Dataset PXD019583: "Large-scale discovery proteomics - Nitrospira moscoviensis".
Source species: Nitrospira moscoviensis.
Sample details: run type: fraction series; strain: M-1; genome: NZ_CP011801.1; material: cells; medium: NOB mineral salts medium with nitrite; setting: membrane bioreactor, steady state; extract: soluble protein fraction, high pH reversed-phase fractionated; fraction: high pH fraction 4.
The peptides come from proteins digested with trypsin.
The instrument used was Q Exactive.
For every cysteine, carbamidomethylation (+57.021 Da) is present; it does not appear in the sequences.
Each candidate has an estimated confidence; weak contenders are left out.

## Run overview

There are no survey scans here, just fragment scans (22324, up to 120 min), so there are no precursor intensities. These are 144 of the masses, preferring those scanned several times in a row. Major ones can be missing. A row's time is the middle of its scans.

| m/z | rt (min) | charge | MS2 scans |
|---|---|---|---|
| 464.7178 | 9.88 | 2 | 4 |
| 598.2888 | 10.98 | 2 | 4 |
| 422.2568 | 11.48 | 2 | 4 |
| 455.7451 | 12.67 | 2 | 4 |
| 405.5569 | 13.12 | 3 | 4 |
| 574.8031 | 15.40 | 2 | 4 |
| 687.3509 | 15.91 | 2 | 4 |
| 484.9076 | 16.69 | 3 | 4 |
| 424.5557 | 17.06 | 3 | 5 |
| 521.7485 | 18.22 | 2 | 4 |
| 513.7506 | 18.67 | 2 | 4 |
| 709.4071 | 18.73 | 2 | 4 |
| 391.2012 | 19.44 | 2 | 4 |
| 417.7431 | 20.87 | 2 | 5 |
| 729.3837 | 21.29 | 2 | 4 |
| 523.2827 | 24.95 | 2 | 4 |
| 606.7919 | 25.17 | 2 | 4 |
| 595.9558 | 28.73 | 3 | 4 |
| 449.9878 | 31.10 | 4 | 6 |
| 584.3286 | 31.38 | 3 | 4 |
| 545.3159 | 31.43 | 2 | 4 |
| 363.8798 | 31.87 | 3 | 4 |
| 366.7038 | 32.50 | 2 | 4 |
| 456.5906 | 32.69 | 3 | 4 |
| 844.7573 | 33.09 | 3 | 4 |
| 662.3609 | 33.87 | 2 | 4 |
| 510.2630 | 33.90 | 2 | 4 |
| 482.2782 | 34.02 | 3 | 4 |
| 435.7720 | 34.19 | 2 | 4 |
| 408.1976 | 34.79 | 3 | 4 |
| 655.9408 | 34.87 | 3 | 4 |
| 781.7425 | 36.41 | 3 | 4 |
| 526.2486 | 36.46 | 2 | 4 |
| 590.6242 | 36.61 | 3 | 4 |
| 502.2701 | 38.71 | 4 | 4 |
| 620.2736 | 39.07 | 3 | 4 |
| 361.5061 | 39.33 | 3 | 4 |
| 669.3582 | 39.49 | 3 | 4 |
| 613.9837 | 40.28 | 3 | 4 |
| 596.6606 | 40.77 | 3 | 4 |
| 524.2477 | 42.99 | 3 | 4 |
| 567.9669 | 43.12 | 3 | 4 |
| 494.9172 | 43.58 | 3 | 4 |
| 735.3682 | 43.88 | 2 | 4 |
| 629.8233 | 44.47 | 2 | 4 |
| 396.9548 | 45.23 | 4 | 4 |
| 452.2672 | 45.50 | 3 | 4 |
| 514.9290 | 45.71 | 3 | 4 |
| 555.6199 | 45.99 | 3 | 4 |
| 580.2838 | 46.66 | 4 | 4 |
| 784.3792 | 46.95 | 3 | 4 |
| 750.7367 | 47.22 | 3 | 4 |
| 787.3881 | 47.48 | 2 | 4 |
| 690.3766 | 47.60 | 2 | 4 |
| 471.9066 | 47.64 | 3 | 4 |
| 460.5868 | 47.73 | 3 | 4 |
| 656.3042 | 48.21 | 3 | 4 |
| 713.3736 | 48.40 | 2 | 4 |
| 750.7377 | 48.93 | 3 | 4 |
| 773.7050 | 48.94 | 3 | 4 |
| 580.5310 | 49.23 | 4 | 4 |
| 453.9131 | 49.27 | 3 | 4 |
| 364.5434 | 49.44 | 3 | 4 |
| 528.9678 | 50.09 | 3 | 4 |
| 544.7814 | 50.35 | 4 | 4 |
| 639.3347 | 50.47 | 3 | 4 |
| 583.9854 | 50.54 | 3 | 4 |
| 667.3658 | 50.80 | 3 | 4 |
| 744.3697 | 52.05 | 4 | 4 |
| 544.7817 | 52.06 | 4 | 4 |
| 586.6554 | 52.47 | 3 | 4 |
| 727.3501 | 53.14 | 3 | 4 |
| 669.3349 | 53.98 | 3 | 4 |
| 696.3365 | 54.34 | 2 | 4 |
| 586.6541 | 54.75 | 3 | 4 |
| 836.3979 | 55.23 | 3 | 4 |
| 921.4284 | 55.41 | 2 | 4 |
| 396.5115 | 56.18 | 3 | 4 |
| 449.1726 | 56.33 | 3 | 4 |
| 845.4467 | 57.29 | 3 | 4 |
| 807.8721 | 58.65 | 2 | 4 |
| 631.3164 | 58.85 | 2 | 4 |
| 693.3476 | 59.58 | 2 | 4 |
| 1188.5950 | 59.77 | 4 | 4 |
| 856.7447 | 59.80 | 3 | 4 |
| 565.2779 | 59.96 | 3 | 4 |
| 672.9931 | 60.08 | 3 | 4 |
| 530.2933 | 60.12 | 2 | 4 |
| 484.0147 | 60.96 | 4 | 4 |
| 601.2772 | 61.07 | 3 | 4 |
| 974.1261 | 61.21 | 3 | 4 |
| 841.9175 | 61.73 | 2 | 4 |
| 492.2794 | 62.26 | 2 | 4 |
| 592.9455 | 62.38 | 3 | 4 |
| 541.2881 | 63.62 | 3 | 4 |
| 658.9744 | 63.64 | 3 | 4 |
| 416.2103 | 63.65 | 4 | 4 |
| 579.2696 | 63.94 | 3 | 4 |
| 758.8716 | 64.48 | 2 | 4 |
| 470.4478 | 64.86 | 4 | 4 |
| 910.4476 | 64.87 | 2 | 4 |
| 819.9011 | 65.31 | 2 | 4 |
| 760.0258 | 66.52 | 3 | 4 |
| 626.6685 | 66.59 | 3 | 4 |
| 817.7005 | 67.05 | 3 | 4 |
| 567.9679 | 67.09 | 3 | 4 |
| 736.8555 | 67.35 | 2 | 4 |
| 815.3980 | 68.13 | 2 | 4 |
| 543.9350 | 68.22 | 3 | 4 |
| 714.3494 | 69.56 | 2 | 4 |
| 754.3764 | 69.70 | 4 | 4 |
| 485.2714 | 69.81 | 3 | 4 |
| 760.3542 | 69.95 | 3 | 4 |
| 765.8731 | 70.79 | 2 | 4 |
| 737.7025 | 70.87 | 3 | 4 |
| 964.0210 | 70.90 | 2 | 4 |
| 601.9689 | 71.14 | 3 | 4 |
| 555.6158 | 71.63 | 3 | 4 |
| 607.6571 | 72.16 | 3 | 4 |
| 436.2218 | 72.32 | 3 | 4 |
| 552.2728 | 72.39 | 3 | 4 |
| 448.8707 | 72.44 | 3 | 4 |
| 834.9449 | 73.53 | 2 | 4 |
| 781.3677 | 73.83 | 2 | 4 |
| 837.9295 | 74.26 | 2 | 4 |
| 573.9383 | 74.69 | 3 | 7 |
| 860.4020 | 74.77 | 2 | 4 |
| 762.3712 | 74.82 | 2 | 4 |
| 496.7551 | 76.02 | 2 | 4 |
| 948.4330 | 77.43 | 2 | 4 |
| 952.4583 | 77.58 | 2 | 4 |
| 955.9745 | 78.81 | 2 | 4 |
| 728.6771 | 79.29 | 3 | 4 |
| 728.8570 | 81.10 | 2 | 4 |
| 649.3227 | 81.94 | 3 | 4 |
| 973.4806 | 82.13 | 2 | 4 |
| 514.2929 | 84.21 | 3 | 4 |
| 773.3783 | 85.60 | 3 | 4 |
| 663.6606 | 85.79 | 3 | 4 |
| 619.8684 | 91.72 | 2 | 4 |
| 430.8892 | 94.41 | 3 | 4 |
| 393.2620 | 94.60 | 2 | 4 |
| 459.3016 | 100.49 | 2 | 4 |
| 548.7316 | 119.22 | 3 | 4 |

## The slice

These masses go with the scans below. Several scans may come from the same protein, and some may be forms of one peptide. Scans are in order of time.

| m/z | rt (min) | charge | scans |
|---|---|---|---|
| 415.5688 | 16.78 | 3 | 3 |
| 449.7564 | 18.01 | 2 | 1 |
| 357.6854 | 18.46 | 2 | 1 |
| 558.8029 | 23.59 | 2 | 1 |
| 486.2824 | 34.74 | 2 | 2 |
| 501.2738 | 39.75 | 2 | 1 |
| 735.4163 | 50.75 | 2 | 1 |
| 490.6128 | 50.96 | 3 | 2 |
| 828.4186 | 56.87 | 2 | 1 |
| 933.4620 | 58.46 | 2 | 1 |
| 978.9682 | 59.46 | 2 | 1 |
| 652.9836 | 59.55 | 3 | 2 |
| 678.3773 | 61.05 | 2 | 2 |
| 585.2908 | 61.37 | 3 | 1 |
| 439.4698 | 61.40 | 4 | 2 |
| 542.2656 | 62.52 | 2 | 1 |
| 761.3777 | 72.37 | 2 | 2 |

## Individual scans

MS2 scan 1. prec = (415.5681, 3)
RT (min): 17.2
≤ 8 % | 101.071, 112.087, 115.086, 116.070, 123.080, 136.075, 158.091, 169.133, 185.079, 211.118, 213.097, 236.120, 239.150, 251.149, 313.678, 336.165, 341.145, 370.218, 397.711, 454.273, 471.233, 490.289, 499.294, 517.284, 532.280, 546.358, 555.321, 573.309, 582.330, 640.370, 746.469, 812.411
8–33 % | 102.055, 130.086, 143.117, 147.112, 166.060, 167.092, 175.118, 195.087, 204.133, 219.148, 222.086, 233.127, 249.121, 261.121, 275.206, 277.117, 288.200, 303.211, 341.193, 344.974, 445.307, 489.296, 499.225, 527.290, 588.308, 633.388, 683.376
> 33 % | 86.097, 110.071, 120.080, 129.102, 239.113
Peptide call: THPYISTGLKK [confident, 99%]
Fragment matches: {"86.097": "imm. L/I", "110.071": "imm. H", "129.102": "y1-H2O", "239.113": "b2", "147.112": "y1", "633.388": "y6", "499.225": "b4", "275.206": "y2", "445.307": "y4", "130.086": "y1-NH3", "471.233": "a4", "546.358": "y5", "746.469": "y7", "211.118": "a2", "136.075": "imm. Y", "336.165": "b3"}

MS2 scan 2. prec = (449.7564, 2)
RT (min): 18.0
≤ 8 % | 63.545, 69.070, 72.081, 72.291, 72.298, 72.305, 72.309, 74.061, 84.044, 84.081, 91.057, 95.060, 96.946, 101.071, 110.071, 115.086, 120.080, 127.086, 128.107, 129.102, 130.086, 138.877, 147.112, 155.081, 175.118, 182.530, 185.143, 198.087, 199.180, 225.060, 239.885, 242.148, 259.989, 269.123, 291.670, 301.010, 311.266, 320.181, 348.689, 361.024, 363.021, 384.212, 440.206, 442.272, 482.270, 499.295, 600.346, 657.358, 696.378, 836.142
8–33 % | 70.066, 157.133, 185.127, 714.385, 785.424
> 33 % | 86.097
Peptide call: IAGGTGGPLR [confident, 99%]
Fragment matches: {"86.097": "imm. L/I", "157.133": "a2", "714.385": "y8", "185.127": "b2", "785.424": "y9", "70.066": "imm. P", "175.118": "y1", "499.295": "y5", "127.086": "GP-CO internal", "657.358": "y7", "74.061": "imm. T", "348.689": "y8-H2O++", "320.181": "y7-H2O++", "600.346": "y6", "155.081": "GP internal", "242.148": "b3", "696.378": "y8-H2O", "291.670": "y6-H2O++", "384.212": "y9-H2O++", "442.272": "y4", "482.270": "y5-NH3"}

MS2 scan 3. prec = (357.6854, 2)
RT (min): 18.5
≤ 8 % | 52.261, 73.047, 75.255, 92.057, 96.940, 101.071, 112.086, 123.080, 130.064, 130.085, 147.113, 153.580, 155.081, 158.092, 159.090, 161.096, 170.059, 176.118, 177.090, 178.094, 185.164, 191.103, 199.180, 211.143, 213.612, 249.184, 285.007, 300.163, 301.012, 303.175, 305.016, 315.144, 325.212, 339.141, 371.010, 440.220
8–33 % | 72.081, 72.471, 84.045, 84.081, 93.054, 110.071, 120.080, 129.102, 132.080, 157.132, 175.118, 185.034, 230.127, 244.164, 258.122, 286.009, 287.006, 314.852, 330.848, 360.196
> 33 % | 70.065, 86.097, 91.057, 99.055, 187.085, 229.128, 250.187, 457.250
Peptide call: AWPGAGR [probable, 95%]
Fragment matches: {"70.065": "imm. P", "457.250": "y5", "229.128": "y5++", "360.196": "y4", "230.127": "a2", "175.118": "y1", "258.122": "b2", "303.175": "y3", "112.086": "imm. R-NH3", "440.220": "y5-NH3", "159.090": "imm. W", "158.092": "y1-NH3"}

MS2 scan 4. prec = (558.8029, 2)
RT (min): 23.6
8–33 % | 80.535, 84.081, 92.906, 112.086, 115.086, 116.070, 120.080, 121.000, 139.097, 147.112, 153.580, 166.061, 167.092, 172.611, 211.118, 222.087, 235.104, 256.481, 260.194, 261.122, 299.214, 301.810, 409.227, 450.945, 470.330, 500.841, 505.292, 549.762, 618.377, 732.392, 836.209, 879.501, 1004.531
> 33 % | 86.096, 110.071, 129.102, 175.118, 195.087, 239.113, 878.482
Against scan 1, the neutral mass is about 128.09 Da lighter. Shared peaks include scan 1's b2 and y1. Shifted by that mass: that scan's y6 to 505.292 (y5 here), y7 to 618.377 (y6 here).
Peptide call: THPYISTGLK [confident, 99%]
Fragment matches: {"239.113": "b2", "86.096": "imm. L/I", "878.482": "y8", "129.102": "y1-H2O", "110.071": "imm. H", "147.112": "y1", "84.081": "imm. K-NH3", "211.118": "a2", "260.194": "y2", "618.377": "y6", "505.292": "y5"}

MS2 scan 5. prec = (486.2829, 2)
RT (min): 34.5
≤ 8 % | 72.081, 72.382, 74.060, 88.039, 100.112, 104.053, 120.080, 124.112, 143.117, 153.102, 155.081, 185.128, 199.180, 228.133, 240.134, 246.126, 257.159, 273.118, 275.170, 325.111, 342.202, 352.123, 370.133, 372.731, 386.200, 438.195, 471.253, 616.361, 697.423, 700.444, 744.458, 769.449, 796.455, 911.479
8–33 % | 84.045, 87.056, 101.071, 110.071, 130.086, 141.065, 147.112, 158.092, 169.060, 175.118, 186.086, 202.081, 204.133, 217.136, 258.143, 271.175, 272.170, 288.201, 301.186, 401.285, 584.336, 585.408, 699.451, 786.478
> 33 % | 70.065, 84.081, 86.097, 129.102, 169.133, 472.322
Peptide call: ANSNLAILR [confident, 99%]
Fragment matches: {"86.097": "imm. L/I", "472.322": "y4", "175.118": "y1", "186.086": "b2", "786.478": "y7", "401.285": "y3", "169.060": "b2-NH3", "585.408": "y5", "288.201": "y2", "699.451": "y6", "87.056": "imm. N", "158.092": "a2", "271.175": "y2-NH3", "370.133": "b4-NH3", "273.118": "b3", "769.449": "y7-NH3", "386.200": "SNLA internal"}

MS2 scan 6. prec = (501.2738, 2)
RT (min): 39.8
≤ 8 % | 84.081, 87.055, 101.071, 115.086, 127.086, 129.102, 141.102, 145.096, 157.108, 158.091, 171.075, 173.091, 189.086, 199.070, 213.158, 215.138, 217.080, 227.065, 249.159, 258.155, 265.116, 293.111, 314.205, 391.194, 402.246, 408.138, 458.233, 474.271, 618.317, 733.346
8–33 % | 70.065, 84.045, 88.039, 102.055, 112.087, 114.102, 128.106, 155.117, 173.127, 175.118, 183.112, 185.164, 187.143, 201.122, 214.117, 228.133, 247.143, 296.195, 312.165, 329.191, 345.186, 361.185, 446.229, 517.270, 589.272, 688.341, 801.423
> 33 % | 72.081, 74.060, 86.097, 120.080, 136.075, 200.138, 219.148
Peptide call: VTLVMEPGR [confident, 99%]
Fragment matches: {"86.097": "imm. L/I", "72.081": "imm. V", "74.060": "imm. T", "589.272": "y5", "329.191": "y3", "183.112": "b2-H2O", "688.341": "y6", "70.065": "imm. P", "173.127": "a2", "175.118": "y1", "296.195": "b3-H2O", "102.055": "imm. E", "801.423": "y7", "201.122": "b2", "84.045": "imm. E-H2O", "112.087": "imm. R-NH3", "312.165": "y3-NH3", "458.233": "y4", "158.091": "y1-NH3", "157.108": "y1-H2O", "314.205": "b3"}

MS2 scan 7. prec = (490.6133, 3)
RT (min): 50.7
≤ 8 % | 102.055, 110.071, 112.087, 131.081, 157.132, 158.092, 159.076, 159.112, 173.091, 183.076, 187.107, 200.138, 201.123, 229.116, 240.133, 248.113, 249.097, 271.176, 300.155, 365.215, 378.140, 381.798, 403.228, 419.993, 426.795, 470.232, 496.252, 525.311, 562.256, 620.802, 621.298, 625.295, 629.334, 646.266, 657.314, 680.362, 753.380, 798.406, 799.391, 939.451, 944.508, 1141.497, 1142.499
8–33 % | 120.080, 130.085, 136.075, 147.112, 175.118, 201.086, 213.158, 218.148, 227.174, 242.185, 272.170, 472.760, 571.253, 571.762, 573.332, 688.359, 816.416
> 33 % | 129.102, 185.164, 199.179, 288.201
Peptide call: LVEALKQDGIDIR [confident, 99%]
Fragment matches: {"185.164": "a2", "288.201": "y2", "175.118": "y1", "213.158": "b2", "816.416": "y7", "573.332": "y5", "201.086": "EA internal", "688.359": "y6", "242.185": "LK internal", "472.760": "y8++", "229.116": "VE internal", "201.123": "VE-CO internal", "944.508": "y8", "799.391": "y7-NH3", "173.091": "EA-CO internal", "798.406": "y7-H2O", "300.155": "VEA internal", "102.055": "imm. E", "403.228": "y3", "183.076": "EA-H2O internal", "158.092": "y1-NH3", "271.176": "y2-NH3", "629.334": "y11++", "112.087": "imm. R-NH3"}
Probable second peptide in the scan: LLVSDGEKEMFAK, charge 3, m/z 489.59; its peaks: y1 147.112, y2 218.148, b2 227.174, y3 365.215, y4 496.252, y5 625.295, y8 939.451

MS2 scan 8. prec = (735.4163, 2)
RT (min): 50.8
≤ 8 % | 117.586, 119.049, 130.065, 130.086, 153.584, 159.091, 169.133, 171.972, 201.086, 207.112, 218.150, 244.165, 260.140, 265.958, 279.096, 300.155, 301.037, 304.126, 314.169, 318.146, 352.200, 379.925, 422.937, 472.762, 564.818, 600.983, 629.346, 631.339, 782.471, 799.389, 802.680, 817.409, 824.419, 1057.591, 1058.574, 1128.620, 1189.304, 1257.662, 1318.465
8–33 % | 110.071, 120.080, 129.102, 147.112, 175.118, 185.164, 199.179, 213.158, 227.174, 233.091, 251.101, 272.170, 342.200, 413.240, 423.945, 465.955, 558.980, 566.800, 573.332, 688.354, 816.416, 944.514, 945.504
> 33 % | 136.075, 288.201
The same neutral mass as scan 7, in a different charge state and at about the same time. Shared peaks include that scan's y1, y2, y5, y6, y7, y8, y8++ and y11++.
Peptide call: LVEALKQDGIDIR [confident, 99%]
Fragment matches: {"288.201": "y2", "185.164": "a2", "175.118": "y1", "213.158": "b2", "944.514": "y8", "816.416": "y7", "573.332": "y5", "342.200": "b3", "413.240": "b4", "688.354": "y6", "799.389": "y7-NH3", "300.155": "VEA internal", "1128.620": "y10", "1057.591": "y9", "1257.662": "y11", "472.762": "y8++", "314.169": "EAL internal", "564.818": "y10++", "782.471": "b7", "629.346": "y11++"}

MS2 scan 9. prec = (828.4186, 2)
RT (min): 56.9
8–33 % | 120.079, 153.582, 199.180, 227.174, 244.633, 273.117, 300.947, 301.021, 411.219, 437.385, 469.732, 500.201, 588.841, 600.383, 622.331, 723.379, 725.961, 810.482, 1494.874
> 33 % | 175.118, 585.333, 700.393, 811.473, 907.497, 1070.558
Peptide call: IANGTEYALTGGVYAR [probable, 90%]
Fragment matches: {"1070.558": "y10", "907.497": "y9", "175.118": "y1", "622.331": "y6", "723.379": "y7", "273.117": "NGT internal"}

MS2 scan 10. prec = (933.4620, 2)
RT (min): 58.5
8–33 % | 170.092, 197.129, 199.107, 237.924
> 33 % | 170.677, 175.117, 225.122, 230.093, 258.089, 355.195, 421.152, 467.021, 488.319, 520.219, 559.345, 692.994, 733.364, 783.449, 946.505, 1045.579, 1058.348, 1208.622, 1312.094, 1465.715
Peptide call: ELGTPCYVYSHATLVR [confident, 99%]
Fragment matches: {"1465.715": "y12", "946.505": "y8", "783.449": "y7", "421.152": "PCY internal", "733.364": "y12++", "175.117": "y1", "1045.579": "y9", "258.089": "PC internal", "1208.622": "y10", "559.345": "y5", "230.093": "PC-CO internal", "225.122": "b2-H2O", "520.219": "PCYV internal", "488.319": "y4", "199.107": "TP internal"}

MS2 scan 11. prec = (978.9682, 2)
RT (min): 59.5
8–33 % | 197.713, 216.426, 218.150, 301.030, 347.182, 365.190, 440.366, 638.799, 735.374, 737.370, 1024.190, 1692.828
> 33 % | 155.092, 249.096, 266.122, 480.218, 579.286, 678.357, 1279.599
Peptide call: HQVDVVGPVCESGDFLAK [probable, 90%]
Fragment matches: {"266.122": "b2", "579.286": "b5", "678.357": "b6", "480.218": "b4", "249.096": "b2-NH3", "1279.599": "y12", "347.182": "b3-H2O", "737.370": "y7", "365.190": "b3", "735.374": "b7", "218.150": "y2"}

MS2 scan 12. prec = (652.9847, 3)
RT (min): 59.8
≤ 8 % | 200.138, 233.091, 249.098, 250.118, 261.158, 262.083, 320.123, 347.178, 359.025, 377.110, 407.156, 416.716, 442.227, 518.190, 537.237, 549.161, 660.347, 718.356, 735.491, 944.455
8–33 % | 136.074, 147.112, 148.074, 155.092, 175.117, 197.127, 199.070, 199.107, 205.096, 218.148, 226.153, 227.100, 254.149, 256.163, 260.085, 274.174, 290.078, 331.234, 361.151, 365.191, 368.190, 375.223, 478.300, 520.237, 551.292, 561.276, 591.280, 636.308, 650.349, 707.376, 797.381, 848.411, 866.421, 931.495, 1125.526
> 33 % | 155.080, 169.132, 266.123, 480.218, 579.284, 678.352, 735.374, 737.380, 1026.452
Same neutral mass as scan 11, in a different charge state and at about the same time. Recurring here: scan 11's b2, b3, b4, b5, b6, b7, y2 and y7.
Peptide call: HQVDVVGPVCESGDFLAK [confident, 99%]
Fragment matches: {"735.374": "b7", "579.284": "b5", "169.132": "PV-CO internal", "1026.452": "y9", "737.380": "y7", "678.352": "b6", "480.218": "b4", "155.080": "GP internal", "266.123": "b2", "650.349": "y6", "218.148": "y2", "866.421": "y8", "478.300": "y4", "147.112": "y1", "551.292": "a5", "290.078": "CE internal", "931.495": "b9", "561.276": "b5-H2O", "331.234": "y3", "1125.526": "y10", "197.127": "PV internal", "365.191": "b3", "848.411": "y8-H2O", "368.190": "b7++", "260.085": "SGD internal", "254.149": "VGP internal", "256.163": "VVG internal", "707.376": "a7", "407.156": "SGDF internal", "660.347": "b6-H2O", "249.098": "b2-NH3", "262.083": "CE-CO internal", "416.716": "b8++", "377.110": "CES internal", "261.158": "FL internal", "442.227": "QVDV internal", "347.178": "b3-H2O", "320.123": "GDF internal", "200.138": "y2-H2O"}

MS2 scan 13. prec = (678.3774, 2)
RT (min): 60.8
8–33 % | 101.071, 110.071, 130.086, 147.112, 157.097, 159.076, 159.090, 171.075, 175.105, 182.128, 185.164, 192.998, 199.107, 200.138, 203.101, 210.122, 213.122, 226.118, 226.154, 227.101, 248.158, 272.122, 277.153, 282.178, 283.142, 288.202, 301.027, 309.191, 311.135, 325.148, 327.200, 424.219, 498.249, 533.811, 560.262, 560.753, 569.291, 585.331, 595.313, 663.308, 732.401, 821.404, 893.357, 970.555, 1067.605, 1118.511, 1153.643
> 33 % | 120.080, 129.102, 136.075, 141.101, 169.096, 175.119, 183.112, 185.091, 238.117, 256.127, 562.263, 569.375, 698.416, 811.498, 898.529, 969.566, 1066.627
Peptide call: TTSPASLEPAILR [confident, 99%]
Fragment matches: {"569.375": "y5", "185.091": "b2-H2O", "898.529": "y8", "969.566": "y9", "175.119": "y1", "1066.627": "y10", "698.416": "y6", "811.498": "y7", "238.117": "SPA-H2O internal", "256.127": "SPA internal", "533.811": "y10++", "203.101": "b2", "272.122": "b3-H2O", "282.178": "PAI internal", "1153.643": "y11", "288.202": "y2", "498.249": "PASLE internal", "175.105": "a2"}

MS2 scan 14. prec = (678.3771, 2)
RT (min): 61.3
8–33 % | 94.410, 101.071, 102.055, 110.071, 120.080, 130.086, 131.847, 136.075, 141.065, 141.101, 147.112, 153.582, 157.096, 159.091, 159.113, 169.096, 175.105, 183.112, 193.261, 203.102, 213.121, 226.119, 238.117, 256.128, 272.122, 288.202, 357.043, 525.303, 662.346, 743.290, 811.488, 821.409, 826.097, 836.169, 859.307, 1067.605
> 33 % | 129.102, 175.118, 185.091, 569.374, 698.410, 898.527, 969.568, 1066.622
The same precursor as scan 13 and at about the same time. Recurring here: that scan's b2, y1, y2, y5, y6, y8, y9 and y10.
Peptide call: TTSPASLEPAILR [confident, 99%]
Fragment matches: {"569.374": "y5", "898.527": "y8", "185.091": "b2-H2O", "175.118": "y1", "969.568": "y9", "1066.622": "y10", "698.410": "y6", "256.128": "SPA internal", "169.096": "PA internal", "141.101": "PA-CO internal", "238.117": "SPA-H2O internal", "272.122": "b3-H2O", "102.055": "imm. E", "175.105": "a2", "288.202": "y2", "525.303": "y10-NH3++", "203.102": "b2"}

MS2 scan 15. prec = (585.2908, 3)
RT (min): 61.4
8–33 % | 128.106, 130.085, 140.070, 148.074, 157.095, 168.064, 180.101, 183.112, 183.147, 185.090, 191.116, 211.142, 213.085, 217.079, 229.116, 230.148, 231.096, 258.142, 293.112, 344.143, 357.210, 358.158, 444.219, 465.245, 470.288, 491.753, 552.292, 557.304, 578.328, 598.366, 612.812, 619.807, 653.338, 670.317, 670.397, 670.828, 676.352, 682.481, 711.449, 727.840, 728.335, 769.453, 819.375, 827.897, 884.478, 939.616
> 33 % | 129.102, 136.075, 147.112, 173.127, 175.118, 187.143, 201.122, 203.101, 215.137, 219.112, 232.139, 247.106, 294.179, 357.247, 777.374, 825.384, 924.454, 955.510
Peptide call: VTVDDLERWEAAHGR [confident, 99%]
Fragment matches: {"173.127": "a2", "201.122": "b2", "777.374": "y13++", "175.118": "y1", "232.139": "y2", "612.812": "y10++", "728.335": "y12++ iso1", "727.840": "y12++", "827.897": "y14++", "358.158": "DLE internal", "183.112": "b2-H2O", "670.317": "y11++", "344.143": "DDL internal", "819.375": "y14-NH3++", "491.753": "y8++"}

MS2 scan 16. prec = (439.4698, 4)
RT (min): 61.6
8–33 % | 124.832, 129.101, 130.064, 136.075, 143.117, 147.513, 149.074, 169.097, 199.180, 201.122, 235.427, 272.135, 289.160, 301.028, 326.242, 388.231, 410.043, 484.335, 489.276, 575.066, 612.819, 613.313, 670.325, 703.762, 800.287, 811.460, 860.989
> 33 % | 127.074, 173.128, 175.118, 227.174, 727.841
Peptide call: VTVDDLERWEAAHGR via the M+1 peak [likely, 80%]; alternatively other [unlikely, 20%]
Fragment matches: {"173.128": "a2", "727.841": "y12++", "175.118": "y1", "670.325": "y11++", "612.819": "y10++", "201.122": "b2"}

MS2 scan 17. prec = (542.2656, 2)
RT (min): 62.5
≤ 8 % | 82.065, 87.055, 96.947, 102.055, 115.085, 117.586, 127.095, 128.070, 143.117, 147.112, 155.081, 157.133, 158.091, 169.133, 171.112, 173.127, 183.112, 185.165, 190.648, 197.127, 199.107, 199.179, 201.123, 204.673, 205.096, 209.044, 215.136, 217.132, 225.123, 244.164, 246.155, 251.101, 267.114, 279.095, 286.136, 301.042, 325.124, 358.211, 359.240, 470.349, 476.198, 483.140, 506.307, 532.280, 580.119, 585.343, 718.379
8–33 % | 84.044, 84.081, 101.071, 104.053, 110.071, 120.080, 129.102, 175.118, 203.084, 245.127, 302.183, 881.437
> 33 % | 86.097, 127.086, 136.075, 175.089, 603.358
Peptide call: AMYDPFIAR [confident, 99%]
Fragment matches: {"603.358": "y5", "86.097": "imm. L/I", "175.089": "a2", "136.075": "imm. Y", "120.080": "imm. F", "175.118": "y1", "203.084": "b2", "104.053": "imm. M", "302.183": "y5++", "245.127": "PF internal", "718.379": "y6", "217.132": "PF-CO internal", "506.307": "y4", "251.101": "YD-CO internal", "359.240": "y3", "358.211": "PFI internal", "279.095": "YD internal", "158.091": "y1-NH3", "246.155": "y2"}

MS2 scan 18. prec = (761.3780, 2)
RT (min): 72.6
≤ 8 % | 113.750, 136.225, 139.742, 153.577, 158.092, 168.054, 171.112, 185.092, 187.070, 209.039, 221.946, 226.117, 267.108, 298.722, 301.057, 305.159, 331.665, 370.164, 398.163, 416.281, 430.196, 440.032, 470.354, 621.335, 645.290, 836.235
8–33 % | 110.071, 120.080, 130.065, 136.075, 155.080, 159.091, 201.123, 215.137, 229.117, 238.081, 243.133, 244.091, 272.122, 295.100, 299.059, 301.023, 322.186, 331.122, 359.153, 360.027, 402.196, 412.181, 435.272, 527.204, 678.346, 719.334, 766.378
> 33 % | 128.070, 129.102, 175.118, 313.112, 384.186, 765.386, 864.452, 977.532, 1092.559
Peptide call: EGSGVDIVSGGELFR [confident, 99%]
Fragment matches: {"864.452": "y8", "765.386": "y7", "1092.559": "y10", "175.118": "y1", "313.112": "b4-H2O", "977.532": "y9", "322.186": "y2", "678.346": "y6", "412.181": "b5-H2O", "527.204": "b6-H2O", "331.122": "b4", "272.122": "GVD internal", "120.080": "imm. F", "359.153": "SGVD internal", "201.123": "DI-CO internal", "215.137": "EL-CO internal", "435.272": "y3", "229.117": "DI internal", "402.196": "a5", "244.091": "GGE internal", "243.133": "EL internal", "187.070": "b2", "621.335": "y5", "430.196": "b5", "158.092": "y1-NH3", "305.159": "y2-NH3"}

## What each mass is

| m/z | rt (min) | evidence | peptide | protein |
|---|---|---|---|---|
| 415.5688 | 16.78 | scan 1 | THPYISTGLKK | lysA |
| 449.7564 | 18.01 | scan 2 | IAGGTGGPLR | Putative cyclase (A0A0K2GCQ4) |
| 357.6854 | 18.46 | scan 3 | AWPGAGR | putA |
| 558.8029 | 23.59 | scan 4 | THPYISTGLK | lysA |
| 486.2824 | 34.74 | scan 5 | ANSNLAILR | lysA |
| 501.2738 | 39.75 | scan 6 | VTLVMEPGR | lysA |
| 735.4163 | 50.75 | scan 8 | LVEALKQDGIDIR | lysA |
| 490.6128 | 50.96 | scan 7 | LVEALKQDGIDIR | lysA |
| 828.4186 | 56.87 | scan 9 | IANGTEYALTGGVYAR | putA |
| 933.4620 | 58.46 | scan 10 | ELGTPCYVYSHATLVR | lysA |
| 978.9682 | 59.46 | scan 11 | HQVDVVGPVCESGDFLAK | lysA |
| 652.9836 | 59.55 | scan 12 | HQVDVVGPVCESGDFLAK | lysA |
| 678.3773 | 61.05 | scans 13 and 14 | TTSPASLEPAILR | putA |
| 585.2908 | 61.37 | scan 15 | VTVDDLERWEAAHGR | Putative cyclase (A0A0K2GCQ4) |
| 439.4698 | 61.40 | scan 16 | VTVDDLERWEAAHGR via the M+1 peak (uncertain) | Putative cyclase (A0A0K2GCQ4), if the peptide is right |
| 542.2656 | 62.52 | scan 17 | AMYDPFIAR | putA |
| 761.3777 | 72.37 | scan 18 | EGSGVDIVSGGELFR | lysA |

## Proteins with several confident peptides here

- Scans 1, 4, 5, 6, 7, 8, 10, 11, 12 and 18: 8 peptides of Diaminopimelate decarboxylase (lysA, A0A0K2G781). These scans cover residues 24-39, 61-69, 74-88, 158-168, 220-232, 268-276 and 335-352 of its 420 residues.
- Scans 2 and 15: 2 peptides of Putative cyclase (NITMOv2_2228, A0A0K2GCQ4). These scans cover residues 134-148 and 259-268 of its 276 residues. Scan 16 may belong here too.
- Scans 3, 9, 13, 14 and 17: 4 peptides of Bifunctional protein PutA (putA, A0A0K2GCA8). These scans cover residues 17-29, 193-199, 807-815 and 911-926 of its 999 residues.